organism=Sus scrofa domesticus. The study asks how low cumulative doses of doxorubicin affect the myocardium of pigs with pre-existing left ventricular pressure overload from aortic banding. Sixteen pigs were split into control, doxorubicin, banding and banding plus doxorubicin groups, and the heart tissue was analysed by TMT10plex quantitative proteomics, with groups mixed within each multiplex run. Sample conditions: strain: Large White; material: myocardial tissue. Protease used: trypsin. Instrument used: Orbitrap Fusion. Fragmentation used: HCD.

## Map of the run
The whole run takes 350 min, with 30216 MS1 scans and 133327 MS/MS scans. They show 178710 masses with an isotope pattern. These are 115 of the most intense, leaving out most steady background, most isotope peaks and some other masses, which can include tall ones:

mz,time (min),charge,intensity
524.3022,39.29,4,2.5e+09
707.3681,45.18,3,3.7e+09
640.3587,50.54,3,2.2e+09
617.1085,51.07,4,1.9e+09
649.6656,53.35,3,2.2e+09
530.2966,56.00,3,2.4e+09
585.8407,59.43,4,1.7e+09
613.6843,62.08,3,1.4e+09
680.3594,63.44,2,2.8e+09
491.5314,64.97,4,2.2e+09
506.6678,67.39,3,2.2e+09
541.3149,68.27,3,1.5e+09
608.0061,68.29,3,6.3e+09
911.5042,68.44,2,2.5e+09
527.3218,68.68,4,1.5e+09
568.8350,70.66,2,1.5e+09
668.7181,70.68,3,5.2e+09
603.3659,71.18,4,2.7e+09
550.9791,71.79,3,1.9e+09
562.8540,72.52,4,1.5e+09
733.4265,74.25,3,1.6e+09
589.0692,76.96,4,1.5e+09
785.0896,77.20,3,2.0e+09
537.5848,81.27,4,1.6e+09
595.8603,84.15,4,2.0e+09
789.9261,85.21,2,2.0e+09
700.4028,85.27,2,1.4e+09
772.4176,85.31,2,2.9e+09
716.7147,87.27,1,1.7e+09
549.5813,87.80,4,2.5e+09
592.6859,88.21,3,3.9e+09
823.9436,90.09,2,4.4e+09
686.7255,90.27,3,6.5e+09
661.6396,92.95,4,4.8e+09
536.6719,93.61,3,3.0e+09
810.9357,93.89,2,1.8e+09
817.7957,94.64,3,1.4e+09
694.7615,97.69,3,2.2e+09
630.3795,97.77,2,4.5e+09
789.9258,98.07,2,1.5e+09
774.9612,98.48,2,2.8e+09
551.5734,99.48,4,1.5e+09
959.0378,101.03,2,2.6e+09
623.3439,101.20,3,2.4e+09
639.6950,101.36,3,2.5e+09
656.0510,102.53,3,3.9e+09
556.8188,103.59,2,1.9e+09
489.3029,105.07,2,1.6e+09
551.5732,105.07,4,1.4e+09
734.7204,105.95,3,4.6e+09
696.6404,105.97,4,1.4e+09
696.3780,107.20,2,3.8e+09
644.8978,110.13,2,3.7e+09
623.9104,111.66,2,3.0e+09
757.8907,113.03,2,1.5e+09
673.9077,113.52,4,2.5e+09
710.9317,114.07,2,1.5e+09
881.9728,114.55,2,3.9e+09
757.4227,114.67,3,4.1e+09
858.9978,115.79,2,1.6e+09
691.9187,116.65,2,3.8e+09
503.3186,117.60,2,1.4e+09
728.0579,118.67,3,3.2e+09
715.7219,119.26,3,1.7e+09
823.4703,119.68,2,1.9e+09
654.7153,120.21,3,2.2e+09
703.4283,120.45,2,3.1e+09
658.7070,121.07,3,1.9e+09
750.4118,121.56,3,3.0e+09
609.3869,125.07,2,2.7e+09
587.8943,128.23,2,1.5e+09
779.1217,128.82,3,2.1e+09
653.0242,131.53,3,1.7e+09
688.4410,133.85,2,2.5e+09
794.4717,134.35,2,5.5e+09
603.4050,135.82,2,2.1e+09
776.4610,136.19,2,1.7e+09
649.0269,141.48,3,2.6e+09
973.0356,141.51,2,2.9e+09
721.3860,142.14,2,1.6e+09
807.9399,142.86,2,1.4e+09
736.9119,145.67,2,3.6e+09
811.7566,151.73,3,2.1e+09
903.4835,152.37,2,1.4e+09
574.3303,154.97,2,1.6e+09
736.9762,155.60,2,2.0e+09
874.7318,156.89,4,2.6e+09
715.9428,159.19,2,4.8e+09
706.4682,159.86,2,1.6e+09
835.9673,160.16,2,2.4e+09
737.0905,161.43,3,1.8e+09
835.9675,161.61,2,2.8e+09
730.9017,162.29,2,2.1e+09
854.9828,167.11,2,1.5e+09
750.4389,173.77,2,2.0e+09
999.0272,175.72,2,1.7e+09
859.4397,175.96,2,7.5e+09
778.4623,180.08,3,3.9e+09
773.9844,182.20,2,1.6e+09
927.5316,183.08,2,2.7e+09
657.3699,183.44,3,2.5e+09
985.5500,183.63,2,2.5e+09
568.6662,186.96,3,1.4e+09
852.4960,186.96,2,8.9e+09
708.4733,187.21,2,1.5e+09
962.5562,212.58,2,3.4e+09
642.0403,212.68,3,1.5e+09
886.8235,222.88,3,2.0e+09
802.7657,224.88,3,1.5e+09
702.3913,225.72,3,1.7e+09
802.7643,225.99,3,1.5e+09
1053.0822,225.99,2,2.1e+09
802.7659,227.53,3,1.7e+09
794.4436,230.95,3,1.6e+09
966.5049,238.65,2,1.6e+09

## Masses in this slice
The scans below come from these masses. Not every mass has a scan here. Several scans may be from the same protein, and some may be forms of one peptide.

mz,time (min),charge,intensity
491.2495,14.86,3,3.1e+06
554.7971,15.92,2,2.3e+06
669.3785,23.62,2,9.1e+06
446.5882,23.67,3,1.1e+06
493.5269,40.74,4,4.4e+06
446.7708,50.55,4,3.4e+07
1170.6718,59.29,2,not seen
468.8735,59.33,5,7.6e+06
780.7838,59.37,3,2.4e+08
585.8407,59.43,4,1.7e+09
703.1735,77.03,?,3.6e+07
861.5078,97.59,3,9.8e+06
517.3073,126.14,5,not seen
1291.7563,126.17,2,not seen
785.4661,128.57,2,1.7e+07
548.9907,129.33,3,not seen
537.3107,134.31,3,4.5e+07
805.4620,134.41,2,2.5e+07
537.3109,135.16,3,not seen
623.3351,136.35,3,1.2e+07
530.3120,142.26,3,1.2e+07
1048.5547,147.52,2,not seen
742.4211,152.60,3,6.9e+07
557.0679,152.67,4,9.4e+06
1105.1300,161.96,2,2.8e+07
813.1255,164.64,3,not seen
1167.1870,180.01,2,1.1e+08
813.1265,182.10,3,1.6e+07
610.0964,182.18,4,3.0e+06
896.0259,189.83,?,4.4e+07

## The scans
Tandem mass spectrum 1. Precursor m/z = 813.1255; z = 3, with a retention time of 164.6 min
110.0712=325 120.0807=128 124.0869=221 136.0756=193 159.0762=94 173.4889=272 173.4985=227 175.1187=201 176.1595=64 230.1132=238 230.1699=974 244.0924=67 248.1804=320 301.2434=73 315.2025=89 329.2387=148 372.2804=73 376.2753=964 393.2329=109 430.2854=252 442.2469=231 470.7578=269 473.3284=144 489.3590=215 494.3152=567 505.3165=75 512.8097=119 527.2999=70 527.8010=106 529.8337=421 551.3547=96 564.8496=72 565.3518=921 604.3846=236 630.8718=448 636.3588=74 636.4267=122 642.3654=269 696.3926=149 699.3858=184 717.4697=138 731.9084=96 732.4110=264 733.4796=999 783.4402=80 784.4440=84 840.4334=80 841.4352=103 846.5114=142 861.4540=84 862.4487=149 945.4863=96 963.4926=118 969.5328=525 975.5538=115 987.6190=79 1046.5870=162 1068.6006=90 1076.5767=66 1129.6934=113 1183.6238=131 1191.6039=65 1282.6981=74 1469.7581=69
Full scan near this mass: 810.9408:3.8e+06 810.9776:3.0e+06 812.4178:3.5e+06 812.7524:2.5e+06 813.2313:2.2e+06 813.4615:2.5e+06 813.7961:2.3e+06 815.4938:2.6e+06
Fragment annotation: 376.2753 y1 | 604.3846 y2 | 717.4697 y3 | 846.5114 y4 | 975.5538 y5 | 1046.5870 y6 | 987.6190 b5 | 494.3152 b5²⁺ | 529.8337 b6²⁺ | 1129.6934 b7 | 565.3518 b7²⁺ | 630.8718 b8²⁺ | 696.3926 b9²⁺ | 731.9084 b10²⁺ | 230.1699 whole tag
Assignment: (+229.16)-K(+229.16)AITDAAMMAEELK(+100.02)K(+229.16)
Confidence: probable, 90%
Other contenders: -
Source protein: Myosin-7 (MYH7, P79293) (or a close relative)

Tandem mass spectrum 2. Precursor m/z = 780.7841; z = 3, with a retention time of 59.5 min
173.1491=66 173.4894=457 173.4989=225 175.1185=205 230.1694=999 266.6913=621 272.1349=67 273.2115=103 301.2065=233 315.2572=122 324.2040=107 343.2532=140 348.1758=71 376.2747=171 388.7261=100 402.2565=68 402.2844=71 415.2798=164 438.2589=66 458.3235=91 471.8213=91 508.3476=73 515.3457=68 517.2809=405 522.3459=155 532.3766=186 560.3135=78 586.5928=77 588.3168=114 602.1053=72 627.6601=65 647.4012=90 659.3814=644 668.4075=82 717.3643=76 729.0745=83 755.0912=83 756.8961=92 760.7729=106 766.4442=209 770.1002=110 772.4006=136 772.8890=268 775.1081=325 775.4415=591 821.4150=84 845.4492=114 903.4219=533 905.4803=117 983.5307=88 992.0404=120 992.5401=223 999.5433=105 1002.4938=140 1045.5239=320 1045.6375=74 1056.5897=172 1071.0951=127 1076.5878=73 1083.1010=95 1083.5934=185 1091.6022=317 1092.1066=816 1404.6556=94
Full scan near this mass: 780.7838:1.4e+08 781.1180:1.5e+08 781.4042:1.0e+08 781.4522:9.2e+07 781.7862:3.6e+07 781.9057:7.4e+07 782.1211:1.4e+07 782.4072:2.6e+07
Fragment annotation: 376.2747 y1 | 532.3766 y2 | 266.6913 y2²⁺ | 647.4012 y3 | 324.2040 y3²⁺ | 388.7261 y4²⁺ | 905.4803 y5 | 999.5433 y12²⁺ | 343.2532 b1 | 415.2798 b3²⁺ | 471.8213 b4²⁺ | 522.3459 b5²⁺ | 515.3457 y2-NH3 | 315.2572 a1 | 775.1081 precursor-NH3³⁺ | 230.1694 whole tag | 775.4415 precursor-NH3³⁺ iso1
Assignment: (+229.16)-IK(+229.16)ELTYQTEEDRK(+229.16)
Confidence: secure, 99%
Other contenders: -
Source protein: Myosin-7 (MYH7, P79293)
Looks chimeric with: (+229.16)-ATDAEADVASLNR [z=2] - 175.1185 y1 | 402.2565 b2 | 517.2809 b3 | 560.3135 y5 | 588.3168 b4 | 659.3814 y6 | 717.3643 b5 | 845.4492 y8 | 903.4219 b7 | 1002.4938 b8 | 1045.5239 y10

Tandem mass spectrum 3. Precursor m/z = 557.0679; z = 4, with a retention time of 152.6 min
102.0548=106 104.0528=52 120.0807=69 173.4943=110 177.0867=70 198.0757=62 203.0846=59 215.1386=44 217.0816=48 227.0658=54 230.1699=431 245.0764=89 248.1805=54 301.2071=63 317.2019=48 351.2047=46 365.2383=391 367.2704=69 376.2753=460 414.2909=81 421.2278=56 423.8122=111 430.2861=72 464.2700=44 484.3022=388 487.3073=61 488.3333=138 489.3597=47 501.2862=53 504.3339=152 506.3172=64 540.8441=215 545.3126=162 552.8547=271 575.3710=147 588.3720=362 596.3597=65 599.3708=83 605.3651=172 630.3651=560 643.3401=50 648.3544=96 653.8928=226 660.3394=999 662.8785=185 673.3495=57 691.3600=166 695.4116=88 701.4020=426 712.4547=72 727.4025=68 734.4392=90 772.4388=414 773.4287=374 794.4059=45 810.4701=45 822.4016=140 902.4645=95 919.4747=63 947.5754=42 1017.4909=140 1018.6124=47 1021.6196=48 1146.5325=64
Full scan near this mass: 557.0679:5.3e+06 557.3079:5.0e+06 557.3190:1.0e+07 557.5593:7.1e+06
Fragment annotation: 376.2753 y1 | 367.2704 y2²⁺ | 423.8122 y3²⁺ | 488.3333 y4²⁺ | 552.8547 y5²⁺ | 588.3720 y6²⁺ | 653.8928 y7²⁺ | 301.2071 b1 | 414.2909 b2 | 630.3651 b4 | 701.4020 b5 | 772.4388 b6 | 919.4747 b7 | 102.0548 imm. E | 104.0528 imm. M | 230.1699 whole tag
Assignment: (+229.16)-AITDAAM(+15.99)MAEELK(+229.16)K(+229.16)
Confidence: secure, 98%
Other contenders: -
Source protein: Myosin-7 (MYH7, P79293) (or a close relative)

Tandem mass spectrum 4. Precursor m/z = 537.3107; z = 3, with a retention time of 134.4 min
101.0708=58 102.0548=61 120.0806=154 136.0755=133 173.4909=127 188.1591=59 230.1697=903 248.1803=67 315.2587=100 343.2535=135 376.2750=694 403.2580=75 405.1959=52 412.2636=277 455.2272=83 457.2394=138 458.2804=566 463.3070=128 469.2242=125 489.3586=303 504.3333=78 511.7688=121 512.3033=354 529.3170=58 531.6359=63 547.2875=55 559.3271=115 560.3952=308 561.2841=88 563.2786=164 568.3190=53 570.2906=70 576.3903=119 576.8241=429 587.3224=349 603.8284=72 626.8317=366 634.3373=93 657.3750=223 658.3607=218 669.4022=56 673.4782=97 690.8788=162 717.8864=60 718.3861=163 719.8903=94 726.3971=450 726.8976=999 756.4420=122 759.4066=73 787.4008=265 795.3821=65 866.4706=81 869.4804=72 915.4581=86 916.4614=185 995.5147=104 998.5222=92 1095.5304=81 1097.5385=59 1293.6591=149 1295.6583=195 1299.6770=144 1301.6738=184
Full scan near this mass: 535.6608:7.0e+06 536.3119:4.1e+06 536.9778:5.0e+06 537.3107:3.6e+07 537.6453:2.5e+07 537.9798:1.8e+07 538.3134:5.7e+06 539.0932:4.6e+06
Fragment annotation: no assignments
Assignment: unassigned

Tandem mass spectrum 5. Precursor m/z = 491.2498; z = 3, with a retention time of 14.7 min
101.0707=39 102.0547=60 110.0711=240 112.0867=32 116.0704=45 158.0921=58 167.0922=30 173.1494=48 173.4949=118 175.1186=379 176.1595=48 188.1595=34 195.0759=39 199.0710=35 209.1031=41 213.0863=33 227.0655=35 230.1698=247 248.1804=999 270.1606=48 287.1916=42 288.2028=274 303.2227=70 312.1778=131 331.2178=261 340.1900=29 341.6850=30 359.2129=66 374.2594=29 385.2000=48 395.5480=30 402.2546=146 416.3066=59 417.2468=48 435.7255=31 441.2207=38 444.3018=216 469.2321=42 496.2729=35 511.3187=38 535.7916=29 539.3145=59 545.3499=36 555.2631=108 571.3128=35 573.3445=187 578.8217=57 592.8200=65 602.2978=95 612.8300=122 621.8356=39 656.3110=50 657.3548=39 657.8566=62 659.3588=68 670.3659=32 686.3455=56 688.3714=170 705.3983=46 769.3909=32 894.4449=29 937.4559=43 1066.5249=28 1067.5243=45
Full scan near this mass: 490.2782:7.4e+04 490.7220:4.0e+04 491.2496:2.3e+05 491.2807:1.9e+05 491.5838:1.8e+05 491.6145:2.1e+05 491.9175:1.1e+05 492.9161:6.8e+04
Fragment annotation: 175.1186 y1 | 417.2468 y3 | 341.6850 y5²⁺ | 769.3909 y6 | 385.2000 y6²⁺ | 435.7255 y7²⁺ | 359.2129 b1 | 602.2978 b3 | 158.0921 y1-NH3 | 331.2178 a1 | 101.0707 imm. Q | 102.0547 imm. E | 110.0711 imm. H | 112.0867 imm. R-NH3 | 230.1698 whole tag
Assignment: (+229.16)-EQDTSAH(+57.02)LER
Confidence: favoured, 70%
Other contenders: other (outside chance, 30%)
Source protein: Myosin-7 (MYH7, P79293) (or a close relative), if the peptide is right

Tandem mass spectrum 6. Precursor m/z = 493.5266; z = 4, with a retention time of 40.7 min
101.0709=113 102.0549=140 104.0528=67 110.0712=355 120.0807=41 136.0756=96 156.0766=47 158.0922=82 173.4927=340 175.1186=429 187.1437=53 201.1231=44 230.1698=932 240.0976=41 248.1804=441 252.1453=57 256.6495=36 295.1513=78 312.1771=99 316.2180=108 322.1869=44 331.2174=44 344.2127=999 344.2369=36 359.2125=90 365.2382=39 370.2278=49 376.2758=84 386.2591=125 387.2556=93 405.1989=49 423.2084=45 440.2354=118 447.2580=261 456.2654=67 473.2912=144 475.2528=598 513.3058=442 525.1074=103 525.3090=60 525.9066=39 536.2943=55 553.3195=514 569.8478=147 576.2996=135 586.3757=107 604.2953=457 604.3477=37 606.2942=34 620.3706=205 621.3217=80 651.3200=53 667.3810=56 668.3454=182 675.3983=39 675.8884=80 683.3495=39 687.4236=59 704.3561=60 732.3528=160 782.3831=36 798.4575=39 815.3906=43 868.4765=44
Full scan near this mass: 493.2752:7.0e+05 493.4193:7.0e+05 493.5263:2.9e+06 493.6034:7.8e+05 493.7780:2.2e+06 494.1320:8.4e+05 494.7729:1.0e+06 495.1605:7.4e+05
Fragment annotation: 175.1186 y1 | 312.1771 y2 | 440.2354 y3 | 553.3195 y4 | 668.3454 y5 | 513.3058 y6²⁺ | 569.8478 y7²⁺ | 620.3706 y8²⁺ | 344.2127 b1 | 475.2528 b2 | 604.2953 b3 | 732.3528 b4 | 158.0922 y1-NH3 | 295.1513 y2-NH3 | 423.2084 y3-NH3 | 536.2943 y4-NH3 | 651.3200 y5-NH3 | 675.3983 y9-H2O²⁺ | 675.8884 y9-NH3²⁺ | 815.3906 b5-H2O | 316.2180 a1 | 447.2580 a2 | 576.2996 a3 | 704.3561 a4 | 473.2912 int. K(+229.16)D | 586.3757 int. IK(+229.16)D | 687.4236 int. TIK(+229.16)D | 101.0709 imm. Q | 102.0549 imm. E | 104.0528 imm. M | 110.0712 imm. H | 230.1698 whole tag
Assignment: (+229.16)-NMEQTIK(+229.16)DLQHR
Confidence: secure, 99%
Other contenders: -
Source protein: Myosin-7 (MYH7, P79293)

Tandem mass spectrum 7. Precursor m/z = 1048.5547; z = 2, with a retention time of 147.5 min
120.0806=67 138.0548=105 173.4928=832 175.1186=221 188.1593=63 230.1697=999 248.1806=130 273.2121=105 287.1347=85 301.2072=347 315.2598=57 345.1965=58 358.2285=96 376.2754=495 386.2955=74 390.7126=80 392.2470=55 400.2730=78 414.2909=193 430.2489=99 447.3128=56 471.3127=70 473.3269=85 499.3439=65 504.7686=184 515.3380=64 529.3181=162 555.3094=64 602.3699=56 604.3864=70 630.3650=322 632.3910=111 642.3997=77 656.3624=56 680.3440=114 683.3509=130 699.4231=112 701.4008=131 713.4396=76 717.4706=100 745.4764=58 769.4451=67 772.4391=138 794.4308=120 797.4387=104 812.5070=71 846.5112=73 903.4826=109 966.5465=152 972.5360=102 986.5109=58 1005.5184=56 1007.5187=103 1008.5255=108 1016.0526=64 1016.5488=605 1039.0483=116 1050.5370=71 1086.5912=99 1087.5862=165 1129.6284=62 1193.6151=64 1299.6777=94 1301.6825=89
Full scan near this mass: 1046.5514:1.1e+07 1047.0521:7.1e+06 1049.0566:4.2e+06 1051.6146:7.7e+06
Relative to scan 3, the neutral mass is about 129.15 Da lighter. Shared peaks include that scan's b1, b2, b4, b5, b6 and y1.
Fragment annotation: 376.2754 y1 | 604.3864 y2 | 717.4706 y3 | 846.5112 y4 | 301.2072 b1 | 414.2909 b2 | 515.3380 b3 | 630.3650 b4 | 701.4008 b5 | 772.4391 b6 | 903.4826 b7 | 1129.6284 y7-CH4SO | 986.5109 b8-CH4SO | 273.2121 a1 | 386.2955 a2 | 602.3699 a4 | 1016.5488 precursor-CH4SO²⁺ | 230.1697 whole tag
Assignment: (+229.16)-AITDAAMM(+15.99)AEELK(+100.02)K(+229.16)
Confidence: probable, 90%
Other contenders: -
Source protein: Myosin-7 (MYH7, P79293) (or a close relative)

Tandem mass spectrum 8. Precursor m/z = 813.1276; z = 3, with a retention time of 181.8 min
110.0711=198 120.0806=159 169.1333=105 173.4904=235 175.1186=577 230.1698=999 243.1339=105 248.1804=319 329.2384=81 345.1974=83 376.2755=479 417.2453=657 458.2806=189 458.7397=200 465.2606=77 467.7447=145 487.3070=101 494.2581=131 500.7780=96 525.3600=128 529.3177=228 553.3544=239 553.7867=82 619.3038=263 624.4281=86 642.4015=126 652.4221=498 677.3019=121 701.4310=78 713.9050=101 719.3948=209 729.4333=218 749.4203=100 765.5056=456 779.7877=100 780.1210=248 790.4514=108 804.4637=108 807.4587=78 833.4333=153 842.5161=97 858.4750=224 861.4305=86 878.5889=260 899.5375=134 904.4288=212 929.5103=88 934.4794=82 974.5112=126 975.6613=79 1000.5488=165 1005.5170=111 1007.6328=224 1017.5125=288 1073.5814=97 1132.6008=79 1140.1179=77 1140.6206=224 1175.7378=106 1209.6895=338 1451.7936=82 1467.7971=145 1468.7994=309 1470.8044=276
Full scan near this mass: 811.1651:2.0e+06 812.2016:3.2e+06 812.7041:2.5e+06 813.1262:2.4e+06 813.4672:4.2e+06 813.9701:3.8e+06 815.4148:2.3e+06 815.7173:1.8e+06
Fragment annotation: 376.2755 y1 | 975.6613 y4 | 1175.7378 y6 | 790.4514 y10²⁺ | 458.2806 b1 | 529.3177 b2 | 642.4015 b3 | 858.4750 b5 | 929.5103 b6 | 465.2606 b6²⁺ | 1000.5488 b7 | 500.7780 b7²⁺ | 230.1698 whole tag
Assignment: (+229.16)-K(+100.02)AITDAAMMAEELK(+229.16)K(+229.16)
Confidence: probable, 90%
Other contenders: -
Source protein: Myosin-7 (MYH7, P79293) (or a close relative)

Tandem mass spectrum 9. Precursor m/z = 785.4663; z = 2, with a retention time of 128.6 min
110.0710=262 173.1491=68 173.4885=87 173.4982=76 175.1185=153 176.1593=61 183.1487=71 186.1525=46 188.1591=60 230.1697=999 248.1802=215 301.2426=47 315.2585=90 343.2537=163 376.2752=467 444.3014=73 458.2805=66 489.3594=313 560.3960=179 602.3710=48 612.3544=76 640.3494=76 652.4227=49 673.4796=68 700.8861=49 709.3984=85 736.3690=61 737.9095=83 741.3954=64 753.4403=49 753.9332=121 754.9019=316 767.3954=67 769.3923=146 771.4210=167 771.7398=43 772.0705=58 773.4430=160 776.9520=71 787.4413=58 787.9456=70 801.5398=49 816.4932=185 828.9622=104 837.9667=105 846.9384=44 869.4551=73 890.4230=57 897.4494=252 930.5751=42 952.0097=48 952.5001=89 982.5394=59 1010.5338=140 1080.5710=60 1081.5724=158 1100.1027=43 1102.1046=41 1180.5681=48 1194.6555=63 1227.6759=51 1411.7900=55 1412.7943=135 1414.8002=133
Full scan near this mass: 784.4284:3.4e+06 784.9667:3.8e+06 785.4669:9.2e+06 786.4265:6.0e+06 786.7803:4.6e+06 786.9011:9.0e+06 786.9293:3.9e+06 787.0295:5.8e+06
Fragment annotation: 376.2752 y1 | 489.3594 y2 | 560.3960 y3 | 673.4796 y4 | 801.5398 y5 | 930.5751 y6 | 1227.6759 y9 | 343.2537 b1 | 458.2805 b2 | 640.3494 b4 | 769.3923 b5 | 897.4494 b6 | 1010.5338 b7 | 1081.5724 b8 | 1194.6555 b9 | 315.2585 a1 | 612.3544 a4 | 741.3954 a5 | 869.4551 a6 | 982.5394 a7 | 776.9520 precursor-NH3²⁺ | 230.1697 whole tag
Assignment: (+229.16)-LDE(-18.01)AEQLALK(+229.16)
Confidence: uncertain, 45%
Other contenders: (+229.16)-LDE(-18.01)AEQIALK(+229.16) (uncertain, 45%); other (outside chance, 10%)
The sequence fits with Ile and with Leu.
Source protein: Myosin-7 (MYH7, P79293) (or a close relative)

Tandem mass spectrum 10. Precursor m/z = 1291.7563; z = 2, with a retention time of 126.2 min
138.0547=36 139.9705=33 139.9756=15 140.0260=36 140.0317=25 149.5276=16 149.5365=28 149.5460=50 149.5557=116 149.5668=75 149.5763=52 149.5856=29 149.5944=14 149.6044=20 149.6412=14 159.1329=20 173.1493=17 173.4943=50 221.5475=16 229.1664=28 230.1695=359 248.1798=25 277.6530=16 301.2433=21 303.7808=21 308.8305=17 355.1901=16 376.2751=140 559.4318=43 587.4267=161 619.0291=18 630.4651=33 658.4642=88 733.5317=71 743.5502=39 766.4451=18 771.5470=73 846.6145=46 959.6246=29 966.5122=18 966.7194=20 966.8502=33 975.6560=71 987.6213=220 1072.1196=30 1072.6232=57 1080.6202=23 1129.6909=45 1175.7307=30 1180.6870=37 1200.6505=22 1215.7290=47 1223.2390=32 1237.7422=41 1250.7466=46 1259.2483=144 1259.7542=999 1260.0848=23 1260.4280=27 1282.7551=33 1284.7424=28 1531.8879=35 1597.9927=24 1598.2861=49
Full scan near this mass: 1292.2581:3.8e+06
Compared with scan 3, the neutral mass is about 357.26 Da heavier. Shared peaks include that scan's y1. Shifted by that mass: that scan's b1 to 658.4642 (b2 here), b2 to 771.5470 (b3 here), b4 to 987.6213 (b5 here), b6 to 1129.6909 (b7 here).
Fragment annotation: 376.2751 y1 | 733.5317 y2 | 846.6145 y3 | 975.6560 y4 | 1175.7307 y6 | 587.4267 b1 | 658.4642 b2 | 771.5470 b3 | 987.6213 b5 | 1129.6909 b7 | 1531.8879 y10-CH4SO | 559.4318 a1 | 630.4651 a2 | 743.5502 a3 | 959.6246 a5 | 1259.7542 precursor-CH4SO²⁺ | 1282.7551 precursor-H2O²⁺ | 230.1695 whole tag
Assignment: (+229.16)-K(+229.16)AITDAAMM(+15.99)AEELK(+229.16)K(+229.16)
Confidence: uncertain, 50%
Other contenders: (+229.16)-K(+229.16)AITDAAM(+15.99)MAEELK(+229.16)K(+229.16) (uncertain, 45%)
Too few site-determining ions to place the modification firmly.
Source protein: Myosin-7 (MYH7, P79293) (or a close relative)

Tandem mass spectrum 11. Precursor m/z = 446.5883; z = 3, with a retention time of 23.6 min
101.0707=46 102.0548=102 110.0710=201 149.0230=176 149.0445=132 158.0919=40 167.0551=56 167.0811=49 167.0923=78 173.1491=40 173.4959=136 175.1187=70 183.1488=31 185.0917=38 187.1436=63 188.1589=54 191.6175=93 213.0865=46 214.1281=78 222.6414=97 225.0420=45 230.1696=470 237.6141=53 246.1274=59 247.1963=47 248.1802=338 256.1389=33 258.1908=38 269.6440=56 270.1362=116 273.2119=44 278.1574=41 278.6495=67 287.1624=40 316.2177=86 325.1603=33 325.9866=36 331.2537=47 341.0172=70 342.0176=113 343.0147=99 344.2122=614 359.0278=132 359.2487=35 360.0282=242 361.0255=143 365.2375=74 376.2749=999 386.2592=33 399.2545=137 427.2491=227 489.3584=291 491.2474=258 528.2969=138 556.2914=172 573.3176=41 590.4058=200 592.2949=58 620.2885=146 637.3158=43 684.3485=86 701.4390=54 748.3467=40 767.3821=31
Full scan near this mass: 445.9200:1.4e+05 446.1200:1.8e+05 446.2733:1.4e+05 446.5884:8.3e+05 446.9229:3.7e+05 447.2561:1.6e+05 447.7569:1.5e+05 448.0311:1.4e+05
Fragment annotation: 376.2749 y1 | 489.3584 y2 | 590.4058 y3 | 344.2122 b1 | 491.2474 b2 | 620.2885 b3 | 748.3467 b4 | 359.2487 y1-NH3 | 701.4390 y4-NH3 | 427.2491 b2-CH4SO | 556.2914 b3-CH4SO | 684.3485 b4-CH4SO | 316.2177 a1 | 592.2949 a3 | 101.0707 imm. Q | 102.0548 imm. E | 230.1696 whole tag
Assignment: (+229.16)-NM(+15.99)EQTIK(+229.16)
Confidence: secure, 99%
Other contenders: -
Source protein: Myosin-7 (MYH7, P79293)

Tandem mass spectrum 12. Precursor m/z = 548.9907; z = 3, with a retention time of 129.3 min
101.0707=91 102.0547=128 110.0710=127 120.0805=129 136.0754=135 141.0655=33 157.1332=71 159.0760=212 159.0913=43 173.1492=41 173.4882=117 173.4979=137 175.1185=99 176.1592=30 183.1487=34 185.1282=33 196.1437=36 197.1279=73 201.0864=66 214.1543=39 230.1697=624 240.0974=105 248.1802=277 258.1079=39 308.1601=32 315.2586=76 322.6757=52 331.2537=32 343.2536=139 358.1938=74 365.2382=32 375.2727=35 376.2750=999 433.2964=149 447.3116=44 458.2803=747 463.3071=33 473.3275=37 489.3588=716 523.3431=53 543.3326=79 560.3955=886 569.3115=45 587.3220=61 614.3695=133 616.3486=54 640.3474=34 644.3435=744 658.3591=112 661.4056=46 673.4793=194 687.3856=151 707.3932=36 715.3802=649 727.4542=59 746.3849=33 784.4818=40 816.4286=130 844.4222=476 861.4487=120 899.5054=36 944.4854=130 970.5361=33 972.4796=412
Fragment annotation: 376.2750 y1 | 489.3588 y2 | 560.3955 y3 | 673.4793 y4 | 343.2536 b1 | 458.2803 b2 | 644.3435 b3 | 715.3802 b4 | 844.4222 b5 | 972.4796 b6 | 315.2586 a1 | 616.3486 a3 | 687.3856 a4 | 816.4286 a5 | 944.4854 a6 | 157.1332 int. LA-CO | 185.1282 int. LA | 201.0864 int. AE | 240.0974 int. E(+57.02)A-H2O | 258.1079 int. E(+57.02)A | 101.0707 imm. Q | 102.0547 imm. E | 230.1697 whole tag
Assignment: (+229.16)-LDE(+57.02)AEQLALK(+229.16)
Confidence: outside chance, 35%
Other contenders: (+229.16)-LDE(+57.02)AEQIALK(+229.16) (outside chance, 35%); other (outside chance, 30%)
The sequence fits with Ile and with Leu.
Source protein: Myosin-7 (MYH7, P79293) (or a close relative), if the peptide is right

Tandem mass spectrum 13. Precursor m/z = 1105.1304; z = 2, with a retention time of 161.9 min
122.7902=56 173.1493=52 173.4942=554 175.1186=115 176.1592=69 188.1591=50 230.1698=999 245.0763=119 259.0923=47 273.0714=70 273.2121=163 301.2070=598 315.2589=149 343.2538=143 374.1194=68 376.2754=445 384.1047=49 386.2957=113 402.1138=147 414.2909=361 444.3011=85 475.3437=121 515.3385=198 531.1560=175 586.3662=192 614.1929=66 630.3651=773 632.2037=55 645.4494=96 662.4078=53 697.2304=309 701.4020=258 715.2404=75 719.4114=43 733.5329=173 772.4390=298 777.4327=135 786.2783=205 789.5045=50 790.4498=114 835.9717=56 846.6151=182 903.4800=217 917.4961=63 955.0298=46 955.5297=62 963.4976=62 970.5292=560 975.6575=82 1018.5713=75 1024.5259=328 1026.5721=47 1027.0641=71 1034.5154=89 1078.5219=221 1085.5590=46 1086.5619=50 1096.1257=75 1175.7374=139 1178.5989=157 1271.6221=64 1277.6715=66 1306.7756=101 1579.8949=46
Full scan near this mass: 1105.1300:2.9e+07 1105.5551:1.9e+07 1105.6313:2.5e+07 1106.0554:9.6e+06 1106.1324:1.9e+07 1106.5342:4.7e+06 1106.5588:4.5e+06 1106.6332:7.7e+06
Compared with scan 3, this peptide measures about 16.00 Da lighter. Shared peaks include scan 3's b1, b2, b4, b5, b6 and y1. Shifted by that mass: scan 3's b7 to 903.4800.
Fragment annotation: 376.2754 y1 | 733.5329 y2 | 846.6151 y3 | 975.6575 y4 | 1175.7374 y6 | 1306.7756 y7 | 719.4114 y8²⁺ | 1579.8949 y10 | 790.4498 y10²⁺ | 955.0298 y13²⁺ | 301.2070 b1 | 414.2909 b2 | 515.3385 b3 | 630.3651 b4 | 701.4020 b5 | 772.4390 b6 | 903.4800 b7 | 1034.5154 b8 | 917.4961 b13²⁺ | 273.2121 a1 | 386.2957 a2 | 1096.1257 precursor-H2O²⁺ | 259.0923 int. EE | 230.1698 whole tag | 955.5297 y13²⁺ iso1
Assignment: (+229.16)-AITDAAMMAEELK(+229.16)K(+229.16)
Confidence: secure, 99%
Other contenders: -
Source protein: Myosin-7 (MYH7, P79293) (or a close relative)

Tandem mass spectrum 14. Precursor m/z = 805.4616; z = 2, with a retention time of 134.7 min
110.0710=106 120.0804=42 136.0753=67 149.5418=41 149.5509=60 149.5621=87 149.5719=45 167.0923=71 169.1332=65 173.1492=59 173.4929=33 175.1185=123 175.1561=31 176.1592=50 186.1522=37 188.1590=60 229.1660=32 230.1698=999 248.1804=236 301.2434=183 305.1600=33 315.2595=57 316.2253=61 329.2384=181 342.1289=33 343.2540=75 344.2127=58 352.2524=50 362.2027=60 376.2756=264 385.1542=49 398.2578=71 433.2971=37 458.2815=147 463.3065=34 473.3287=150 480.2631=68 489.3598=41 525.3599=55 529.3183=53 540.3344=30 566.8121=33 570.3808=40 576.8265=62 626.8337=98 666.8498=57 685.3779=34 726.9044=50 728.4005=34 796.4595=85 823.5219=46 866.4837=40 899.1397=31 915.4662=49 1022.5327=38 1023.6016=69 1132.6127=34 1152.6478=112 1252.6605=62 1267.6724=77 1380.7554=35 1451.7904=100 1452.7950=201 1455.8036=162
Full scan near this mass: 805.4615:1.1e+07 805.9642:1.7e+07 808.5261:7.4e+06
Fragment annotation: no assignments
Assignment: unassigned

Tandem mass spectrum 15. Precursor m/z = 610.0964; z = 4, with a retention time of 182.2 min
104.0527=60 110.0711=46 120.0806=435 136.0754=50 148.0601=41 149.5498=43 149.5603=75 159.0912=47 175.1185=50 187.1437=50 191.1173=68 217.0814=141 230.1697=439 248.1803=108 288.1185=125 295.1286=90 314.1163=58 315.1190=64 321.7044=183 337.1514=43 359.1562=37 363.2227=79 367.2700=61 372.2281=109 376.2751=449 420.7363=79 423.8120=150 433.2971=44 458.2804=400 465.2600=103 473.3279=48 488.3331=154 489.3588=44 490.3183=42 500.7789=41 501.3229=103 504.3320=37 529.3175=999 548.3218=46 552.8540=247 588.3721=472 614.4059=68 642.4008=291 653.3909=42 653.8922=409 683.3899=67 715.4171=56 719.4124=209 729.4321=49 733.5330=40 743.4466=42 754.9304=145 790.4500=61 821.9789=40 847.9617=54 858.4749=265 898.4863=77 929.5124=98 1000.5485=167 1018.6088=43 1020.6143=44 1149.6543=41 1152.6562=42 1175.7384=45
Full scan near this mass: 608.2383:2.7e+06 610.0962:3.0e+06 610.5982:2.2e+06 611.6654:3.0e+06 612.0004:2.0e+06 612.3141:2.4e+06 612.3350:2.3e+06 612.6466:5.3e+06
The same neutral mass as scan 8, at another charge and at about the same time. Recurring here: scan 8's b5, b6, b6²⁺, b7, b7²⁺, y1, y6 and y10²⁺.
Fragment annotation: 376.2751 y1 | 733.5330 y2 | 367.2700 y2²⁺ | 423.8120 y3²⁺ | 488.3331 y4²⁺ | 552.8540 y5²⁺ | 1175.7384 y6 | 588.3721 y6²⁺ | 653.8922 y7²⁺ | 719.4124 y8²⁺ | 754.9304 y9²⁺ | 790.4500 y10²⁺ | 847.9617 y11²⁺ | 898.4863 y12²⁺ | 458.2804 b1 | 529.3175 b2 | 642.4008 b3 | 321.7044 b3²⁺ | 743.4466 b4 | 372.2281 b4²⁺ | 858.4749 b5 | 929.5124 b6 | 465.2600 b6²⁺ | 1000.5485 b7 | 500.7789 b7²⁺ | 363.2227 b4-H2O²⁺ | 420.7363 b5-H2O²⁺ | 501.3229 a2 | 614.4059 a3 | 217.0814 int. TD | 288.1185 int. TDA | 359.1562 int. TDAA | 729.4321 int. EELK(+229.16) | 104.0527 imm. M | 230.1697 whole tag
Assignment: (+229.16)-K(+100.02)AITDAAMMAEELK(+229.16)K(+229.16)
Confidence: probable, 90%
Other contenders: -
Source protein: Myosin-7 (MYH7, P79293) (or a close relative)

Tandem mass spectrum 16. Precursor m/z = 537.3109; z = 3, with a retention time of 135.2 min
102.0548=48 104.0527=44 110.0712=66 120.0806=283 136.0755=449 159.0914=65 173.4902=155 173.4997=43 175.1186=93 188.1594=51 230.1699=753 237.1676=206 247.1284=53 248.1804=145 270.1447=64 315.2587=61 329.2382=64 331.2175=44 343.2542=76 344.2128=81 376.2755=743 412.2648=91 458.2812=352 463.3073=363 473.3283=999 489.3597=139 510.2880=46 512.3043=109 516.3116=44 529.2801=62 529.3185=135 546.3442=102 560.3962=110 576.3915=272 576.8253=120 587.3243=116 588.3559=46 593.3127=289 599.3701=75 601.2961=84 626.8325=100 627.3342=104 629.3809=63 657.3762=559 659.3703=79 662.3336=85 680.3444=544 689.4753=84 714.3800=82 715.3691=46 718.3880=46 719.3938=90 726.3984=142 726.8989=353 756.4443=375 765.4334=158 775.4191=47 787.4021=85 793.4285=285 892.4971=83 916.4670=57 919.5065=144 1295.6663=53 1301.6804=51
Fragment annotation: no assignments
Assignment: unknown

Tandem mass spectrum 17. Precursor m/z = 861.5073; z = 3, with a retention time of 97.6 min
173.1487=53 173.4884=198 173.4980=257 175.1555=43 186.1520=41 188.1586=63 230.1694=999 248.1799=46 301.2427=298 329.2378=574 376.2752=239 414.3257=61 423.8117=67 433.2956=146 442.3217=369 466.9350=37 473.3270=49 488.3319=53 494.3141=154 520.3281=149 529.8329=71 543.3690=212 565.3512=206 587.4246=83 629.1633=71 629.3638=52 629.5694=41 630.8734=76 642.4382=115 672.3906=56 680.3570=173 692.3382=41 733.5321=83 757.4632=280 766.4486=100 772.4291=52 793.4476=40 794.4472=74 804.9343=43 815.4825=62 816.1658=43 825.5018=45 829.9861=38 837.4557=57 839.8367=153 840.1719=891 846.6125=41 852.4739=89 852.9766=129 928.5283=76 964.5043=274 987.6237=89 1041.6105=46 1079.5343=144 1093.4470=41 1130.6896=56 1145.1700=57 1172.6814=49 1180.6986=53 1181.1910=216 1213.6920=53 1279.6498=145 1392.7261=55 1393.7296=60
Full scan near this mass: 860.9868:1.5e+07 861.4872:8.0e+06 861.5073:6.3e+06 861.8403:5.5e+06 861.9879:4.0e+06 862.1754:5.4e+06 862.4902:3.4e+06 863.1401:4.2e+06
Against scan 3, this peptide measures about 357.26 Da heavier. Shared peaks include scan 3's y1, y3²⁺ and y4²⁺. Shifted by that mass: scan 3's b4 to 987.6237 (b5 here).
Fragment annotation: 376.2752 y1 | 733.5321 y2 | 846.6125 y3 | 423.8117 y3²⁺ | 488.3319 y4²⁺ | 587.4246 b1 | 987.6237 b5 | 494.3141 b5²⁺ | 529.8329 b6²⁺ | 565.3512 b7²⁺ | 630.8734 b8²⁺ | 840.1719 precursor-CH4SO³⁺ | 230.1694 whole tag
Assignment: (+229.16)-K(+229.16)AITDAAMM(+15.99)AEELK(+229.16)K(+229.16)
Confidence: probable, 85%
Other contenders: (+229.16)-K(+229.16)AITDAAM(+15.99)MAEELK(+229.16)K(+229.16) (outside chance, 5%)
Too few site-determining ions to place the modification firmly.
Source protein: Myosin-7 (MYH7, P79293) (or a close relative)
Looks chimeric with: (+229.16)-VITVDGNIC(+57.02)SGK(+229.16) [z=2] - 433.2956 y2 | 442.3217 b2 | 520.3281 y3 | 543.3690 b3 | 642.4382 b4 | 680.3570 y4 | 757.4632 b5 | 793.4476 y5 | 928.5283 b7 | 964.5043 y7 | 1041.6105 b8 | 1079.5343 y8 | 1279.6498 y10 | 1392.7261 y11

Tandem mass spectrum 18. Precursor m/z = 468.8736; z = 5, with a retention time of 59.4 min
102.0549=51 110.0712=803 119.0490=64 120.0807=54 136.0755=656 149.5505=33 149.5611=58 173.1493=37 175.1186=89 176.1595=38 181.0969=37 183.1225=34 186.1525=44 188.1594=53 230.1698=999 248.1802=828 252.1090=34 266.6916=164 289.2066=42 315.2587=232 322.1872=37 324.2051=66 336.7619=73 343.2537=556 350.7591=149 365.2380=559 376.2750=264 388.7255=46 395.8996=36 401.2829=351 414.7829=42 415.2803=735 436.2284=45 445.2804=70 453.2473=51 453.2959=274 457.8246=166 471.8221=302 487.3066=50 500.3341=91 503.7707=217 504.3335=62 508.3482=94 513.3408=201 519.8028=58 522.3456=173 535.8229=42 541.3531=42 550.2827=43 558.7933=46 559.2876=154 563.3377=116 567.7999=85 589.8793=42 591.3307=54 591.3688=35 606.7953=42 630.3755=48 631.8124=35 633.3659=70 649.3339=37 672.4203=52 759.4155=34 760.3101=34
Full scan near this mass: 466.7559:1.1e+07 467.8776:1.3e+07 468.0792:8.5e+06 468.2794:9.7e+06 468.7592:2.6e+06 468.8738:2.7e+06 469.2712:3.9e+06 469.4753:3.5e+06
Same neutral mass as scan 2, in a different charge state and at about the same time. Shared peaks include that scan's b1, b3²⁺, b4²⁺, b5²⁺, y1, y2²⁺, y3²⁺ and y4²⁺.
Fragment annotation: 376.2750 y1 | 266.6916 y2²⁺ | 324.2051 y3²⁺ | 388.7255 y4²⁺ | 453.2473 y5²⁺ | 503.7707 y6²⁺ | 567.7999 y7²⁺ | 649.3339 y8²⁺ | 343.2537 b1 | 350.7591 b2²⁺ | 415.2803 b3²⁺ | 471.8221 b4²⁺ | 522.3456 b5²⁺ | 630.3755 y3-NH3 | 759.4155 y4-NH3 | 558.7933 y7-H2O²⁺ | 559.2876 y7-NH3²⁺ | 513.3408 b5-H2O²⁺ | 315.2587 a1 | 487.3066 int. K(+229.16)E | 102.0549 imm. E | 136.0755 imm. Y | 230.1698 whole tag
Assignment: (+229.16)-IK(+229.16)ELTYQTEEDRK(+229.16)
Confidence: secure, 99%
Other contenders: -
Source protein: Myosin-7 (MYH7, P79293)

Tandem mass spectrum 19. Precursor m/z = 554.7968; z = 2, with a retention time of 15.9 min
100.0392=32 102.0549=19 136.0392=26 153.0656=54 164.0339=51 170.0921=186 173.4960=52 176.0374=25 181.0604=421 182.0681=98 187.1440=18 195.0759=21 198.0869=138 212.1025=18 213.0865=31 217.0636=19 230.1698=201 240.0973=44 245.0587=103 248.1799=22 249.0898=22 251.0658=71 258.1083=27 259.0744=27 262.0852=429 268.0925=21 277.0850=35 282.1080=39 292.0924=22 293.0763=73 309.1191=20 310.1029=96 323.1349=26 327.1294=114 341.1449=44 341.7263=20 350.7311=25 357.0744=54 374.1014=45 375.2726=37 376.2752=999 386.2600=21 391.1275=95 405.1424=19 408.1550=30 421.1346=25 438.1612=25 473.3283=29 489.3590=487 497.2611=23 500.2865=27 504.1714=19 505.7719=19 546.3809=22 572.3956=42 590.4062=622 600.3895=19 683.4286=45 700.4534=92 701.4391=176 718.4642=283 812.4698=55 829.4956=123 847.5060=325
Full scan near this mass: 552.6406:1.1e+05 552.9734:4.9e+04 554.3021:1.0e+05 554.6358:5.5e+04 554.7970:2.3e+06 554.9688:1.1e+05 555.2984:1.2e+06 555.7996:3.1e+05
Against scan 11, the neutral mass is about 229.16 Da lighter. Recurring here: scan 11's y1, y2 and y3. Moved by the same mass: scan 11's b2 to 262.0852, b3 to 391.1275.
Fragment annotation: 376.2752 y1 | 489.3590 y2 | 590.4062 y3 | 718.4642 y4 | 847.5060 y5 | 262.0852 b2 | 391.1275 b3 | 572.3956 y3-H2O | 700.4534 y4-H2O | 701.4391 y4-NH3 | 350.7311 y4-H2O²⁺ | 829.4956 y5-H2O | 198.0869 b2-CH4SO | 245.0587 b2-NH3 | 327.1294 b3-CH4SO | 374.1014 b3-NH3 | 240.0973 int. EQ-H2O | 249.0898 int. M(+15.99)E-CO | 258.1083 int. EQ | 259.0744 int. M(+15.99)E-H2O | 277.0850 int. M(+15.99)E | 405.1424 int. M(+15.99)EQ | 102.0549 imm. E | 230.1698 whole tag
Assignment: NM(+15.99)EQTIK(+229.16)
Confidence: secure, 99%
Other contenders: -
Source protein: Myosin-7 (MYH7, P79293)

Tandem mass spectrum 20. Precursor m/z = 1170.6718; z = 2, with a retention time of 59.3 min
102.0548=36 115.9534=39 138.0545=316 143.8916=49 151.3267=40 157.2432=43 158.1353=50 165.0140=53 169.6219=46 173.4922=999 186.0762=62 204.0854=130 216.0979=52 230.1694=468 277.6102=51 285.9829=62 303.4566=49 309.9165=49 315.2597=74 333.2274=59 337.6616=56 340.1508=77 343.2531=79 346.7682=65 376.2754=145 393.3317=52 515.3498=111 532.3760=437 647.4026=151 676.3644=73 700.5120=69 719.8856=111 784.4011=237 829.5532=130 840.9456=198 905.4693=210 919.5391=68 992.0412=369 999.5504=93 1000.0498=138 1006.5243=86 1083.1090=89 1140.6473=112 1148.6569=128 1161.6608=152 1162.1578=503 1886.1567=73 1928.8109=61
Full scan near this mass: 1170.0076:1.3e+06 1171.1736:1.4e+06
The same neutral mass as scan 2, at another charge and at about the same time. The peaks in common include scan 2's b1, y1, y2, y3 and y12²⁺.
Fragment annotation: 376.2754 y1 | 532.3760 y2 | 647.4026 y3 | 999.5504 y12²⁺ | 343.2531 b1 | 700.5120 b2 | 829.5532 b3 | 515.3498 y2-NH3 | 315.2597 a1 | 1161.6608 precursor-H2O²⁺ | 1162.1578 precursor-NH3²⁺ | 102.0548 imm. E | 230.1694 whole tag | 1000.0498 y12²⁺ iso1
Assignment: (+229.16)-IK(+229.16)ELTYQTEEDRK(+229.16)
Confidence: secure, 99%
Other contenders: -
Source protein: Myosin-7 (MYH7, P79293)

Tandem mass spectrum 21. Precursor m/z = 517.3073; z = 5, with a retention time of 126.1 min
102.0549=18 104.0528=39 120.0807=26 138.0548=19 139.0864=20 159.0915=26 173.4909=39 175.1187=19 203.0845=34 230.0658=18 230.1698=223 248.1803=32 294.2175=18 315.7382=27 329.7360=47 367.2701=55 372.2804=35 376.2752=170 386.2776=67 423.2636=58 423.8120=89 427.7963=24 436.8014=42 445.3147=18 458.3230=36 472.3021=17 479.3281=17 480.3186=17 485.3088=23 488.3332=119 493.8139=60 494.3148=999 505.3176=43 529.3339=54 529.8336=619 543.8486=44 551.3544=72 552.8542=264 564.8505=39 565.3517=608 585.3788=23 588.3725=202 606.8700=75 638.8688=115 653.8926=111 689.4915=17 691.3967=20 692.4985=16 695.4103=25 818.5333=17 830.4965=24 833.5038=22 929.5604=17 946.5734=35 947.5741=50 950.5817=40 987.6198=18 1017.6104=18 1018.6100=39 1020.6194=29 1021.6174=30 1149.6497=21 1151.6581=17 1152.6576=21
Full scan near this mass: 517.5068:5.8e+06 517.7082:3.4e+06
Same neutral mass as scan 17, in a different charge state, but 29 min later. A modification may sit on another residue here, which would move the fragments between the two sites. Recurring here: that scan's b5, b5²⁺, b6²⁺, b7²⁺, y1, y3²⁺ and y4²⁺.
Fragment annotation: 376.2752 y1 | 367.2701 y2²⁺ | 423.8120 y3²⁺ | 488.3332 y4²⁺ | 552.8542 y5²⁺ | 588.3725 y6²⁺ | 653.8926 y7²⁺ | 294.2175 b1²⁺ | 329.7360 b2²⁺ | 386.2776 b3²⁺ | 436.8014 b4²⁺ | 987.6198 b5 | 494.3148 b5²⁺ | 529.8336 b6²⁺ | 565.3517 b7²⁺ | 638.8688 b8²⁺ | 479.3281 y4-H2O²⁺ | 543.8486 y5-H2O²⁺ | 427.7963 b4-H2O²⁺ | 485.3088 b5-H2O²⁺ | 203.0845 int. MA | 102.0549 imm. E | 104.0528 imm. M | 230.1698 whole tag
Assignment: (+229.16)-K(+229.16)AITDAAM(+15.99)MAEELK(+229.16)K(+229.16)
Confidence: secure, 98%
Other contenders: -
Source protein: Myosin-7 (MYH7, P79293) (or a close relative)

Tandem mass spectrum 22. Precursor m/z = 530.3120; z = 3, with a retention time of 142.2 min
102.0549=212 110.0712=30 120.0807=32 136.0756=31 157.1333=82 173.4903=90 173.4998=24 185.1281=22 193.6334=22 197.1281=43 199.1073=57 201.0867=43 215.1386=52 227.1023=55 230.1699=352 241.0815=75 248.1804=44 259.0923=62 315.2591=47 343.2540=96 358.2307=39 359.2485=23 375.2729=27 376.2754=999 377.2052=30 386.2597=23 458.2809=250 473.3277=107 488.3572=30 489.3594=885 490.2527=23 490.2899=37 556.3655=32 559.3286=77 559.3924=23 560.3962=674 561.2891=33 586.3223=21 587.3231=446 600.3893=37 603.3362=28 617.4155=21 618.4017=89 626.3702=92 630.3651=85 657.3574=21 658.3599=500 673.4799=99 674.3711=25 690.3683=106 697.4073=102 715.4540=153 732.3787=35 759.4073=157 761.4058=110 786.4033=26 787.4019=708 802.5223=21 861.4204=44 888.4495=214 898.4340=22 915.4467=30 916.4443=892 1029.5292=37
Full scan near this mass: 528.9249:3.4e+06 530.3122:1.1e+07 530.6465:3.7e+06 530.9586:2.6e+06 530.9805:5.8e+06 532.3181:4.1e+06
Fragment annotation: 376.2754 y1 | 489.3594 y2 | 560.3962 y3 | 673.4799 y4 | 802.5223 y5 | 343.2540 b1 | 458.2809 b2 | 587.3231 b3 | 658.3599 b4 | 787.4019 b5 | 916.4443 b6 | 1029.5292 b7 | 359.2485 y1-NH3 | 898.4340 b6-H2O | 315.2591 a1 | 559.3286 a3 | 630.3651 a4 | 759.4073 a5 | 888.4495 a6 | 157.1333 int. LA-CO | 185.1281 int. LA | 201.0867 int. EA | 241.0815 int. EQ(+0.98)-H2O | 259.0923 int. EQ(+0.98) | 102.0549 imm. E | 230.1699 whole tag
Assignment: (+229.16)-LDEAEQ(+0.98)LALK(+229.16)
Confidence: uncertain, 50%
Other contenders: (+229.16)-LDEAEQ(+0.98)IALK(+229.16) (uncertain, 50%)
The sequence fits with Ile and with Leu.
Source protein: Myosin-7 (MYH7, P79293) (or a close relative)

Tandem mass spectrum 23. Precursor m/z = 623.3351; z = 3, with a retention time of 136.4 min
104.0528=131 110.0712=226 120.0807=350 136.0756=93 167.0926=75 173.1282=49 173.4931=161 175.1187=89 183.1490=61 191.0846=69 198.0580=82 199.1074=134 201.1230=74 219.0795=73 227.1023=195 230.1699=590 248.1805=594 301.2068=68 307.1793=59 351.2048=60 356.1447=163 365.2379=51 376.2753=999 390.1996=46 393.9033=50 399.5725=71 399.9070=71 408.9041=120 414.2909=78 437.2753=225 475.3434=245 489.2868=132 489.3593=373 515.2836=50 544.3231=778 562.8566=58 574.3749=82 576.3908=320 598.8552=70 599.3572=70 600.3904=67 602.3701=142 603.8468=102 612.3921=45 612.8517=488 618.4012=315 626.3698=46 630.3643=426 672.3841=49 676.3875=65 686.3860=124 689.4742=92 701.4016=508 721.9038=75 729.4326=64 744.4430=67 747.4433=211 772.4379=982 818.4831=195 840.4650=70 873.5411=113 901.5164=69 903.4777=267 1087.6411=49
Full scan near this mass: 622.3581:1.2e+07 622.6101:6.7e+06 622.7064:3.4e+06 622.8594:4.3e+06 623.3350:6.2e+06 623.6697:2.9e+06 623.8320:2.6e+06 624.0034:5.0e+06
Compared with scan 3, the neutral mass is about 357.26 Da lighter. Shared peaks include scan 3's b1, b2, b4, b5, b6 and y1.
Fragment annotation: 376.2753 y1 | 489.3593 y2 | 618.4012 y3 | 747.4433 y4 | 818.4831 y5 | 301.2068 b1 | 414.2909 b2 | 630.3643 b4 | 701.4016 b5 | 772.4379 b6 | 903.4777 b7 | 600.3904 y3-H2O | 729.4326 y4-H2O | 901.5164 y6-CH4SO | 602.3701 a4 | 744.4430 a6 | 104.0528 imm. M | 230.1699 whole tag
Assignment: (+229.16)-AITDAAMM(+15.99)AEELK(+229.16)
Confidence: secure, 98%
Other contenders: -
Source protein: Myosin-7 (MYH7, P79293) (or a close relative)

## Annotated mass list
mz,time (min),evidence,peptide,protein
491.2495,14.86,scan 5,(+229.16)-EQDTSAH(+57.02)LER (uncertain),"MYH7 (or a close relative), if the peptide is right"
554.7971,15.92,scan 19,NM(+15.99)EQTIK(+229.16),MYH7
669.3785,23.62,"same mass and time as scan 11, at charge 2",(+229.16)-NM(+15.99)EQTIK(+229.16),MYH7
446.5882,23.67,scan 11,(+229.16)-NM(+15.99)EQTIK(+229.16),MYH7
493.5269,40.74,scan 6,(+229.16)-NMEQTIK(+229.16)DLQHR,MYH7
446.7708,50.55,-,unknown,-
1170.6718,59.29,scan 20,(+229.16)-IK(+229.16)ELTYQTEEDRK(+229.16),MYH7
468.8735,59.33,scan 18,(+229.16)-IK(+229.16)ELTYQTEEDRK(+229.16),MYH7
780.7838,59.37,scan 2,(+229.16)-IK(+229.16)ELTYQTEEDRK(+229.16),MYH7
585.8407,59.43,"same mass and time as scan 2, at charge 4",(+229.16)-IK(+229.16)ELTYQTEEDRK(+229.16),MYH7
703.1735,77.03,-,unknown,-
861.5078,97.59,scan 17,(+229.16)-K(+229.16)AITDAAMM(+15.99)AEELK(+229.16)K(+229.16) (site uncertain),MYH7 (or a close relative)
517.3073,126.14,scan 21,(+229.16)-K(+229.16)AITDAAM(+15.99)MAEELK(+229.16)K(+229.16),MYH7 (or a close relative)
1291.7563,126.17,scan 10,(+229.16)-K(+229.16)AITDAAMM(+15.99)AEELK(+229.16)K(+229.16) (site uncertain),MYH7 (or a close relative)
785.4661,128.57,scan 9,(+229.16)-LDE(-18.01)AEQLALK(+229.16) (I or L uncertain),MYH7 (or a close relative)
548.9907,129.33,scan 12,(+229.16)-LDE(+57.02)AEQLALK(+229.16) (only a guess),"MYH7 (or a close relative), if the peptide is right"
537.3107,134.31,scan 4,unknown,-
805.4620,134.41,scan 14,unknown,-
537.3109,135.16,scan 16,unknown,-
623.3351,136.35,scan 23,(+229.16)-AITDAAMM(+15.99)AEELK(+229.16),MYH7 (or a close relative)
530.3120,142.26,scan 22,(+229.16)-LDEAEQ(+0.98)LALK(+229.16) (I or L uncertain),MYH7 (or a close relative)
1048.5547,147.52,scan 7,(+229.16)-AITDAAMM(+15.99)AEELK(+100.02)K(+229.16),MYH7 (or a close relative)
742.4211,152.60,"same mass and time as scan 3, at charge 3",(+229.16)-AITDAAM(+15.99)MAEELK(+229.16)K(+229.16),MYH7 (or a close relative)
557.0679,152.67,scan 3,(+229.16)-AITDAAM(+15.99)MAEELK(+229.16)K(+229.16),MYH7 (or a close relative)
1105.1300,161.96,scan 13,(+229.16)-AITDAAMMAEELK(+229.16)K(+229.16),MYH7 (or a close relative)
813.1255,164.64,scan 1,(+229.16)-K(+229.16)AITDAAMMAEELK(+100.02)K(+229.16),MYH7 (or a close relative)
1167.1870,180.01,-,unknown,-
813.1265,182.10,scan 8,(+229.16)-K(+100.02)AITDAAMMAEELK(+229.16)K(+229.16),MYH7 (or a close relative)
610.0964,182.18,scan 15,(+229.16)-K(+100.02)AITDAAMMAEELK(+229.16)K(+229.16),MYH7 (or a close relative)
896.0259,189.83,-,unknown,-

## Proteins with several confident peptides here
- Scans 1, 2, 3, 6, 7, 8, 9, 10, 11, 13, 15, 17, 18, 19, 20, 21, 22 and 23: 7 peptides of Myosin-7 (MYH7, P79293). These scans cover residues 1757-1771, 1785-1806 and 1847-1859 of its 1935 residues. 4 of the peptides could also come from a close relative. Scans 5 and 12 may belong here too.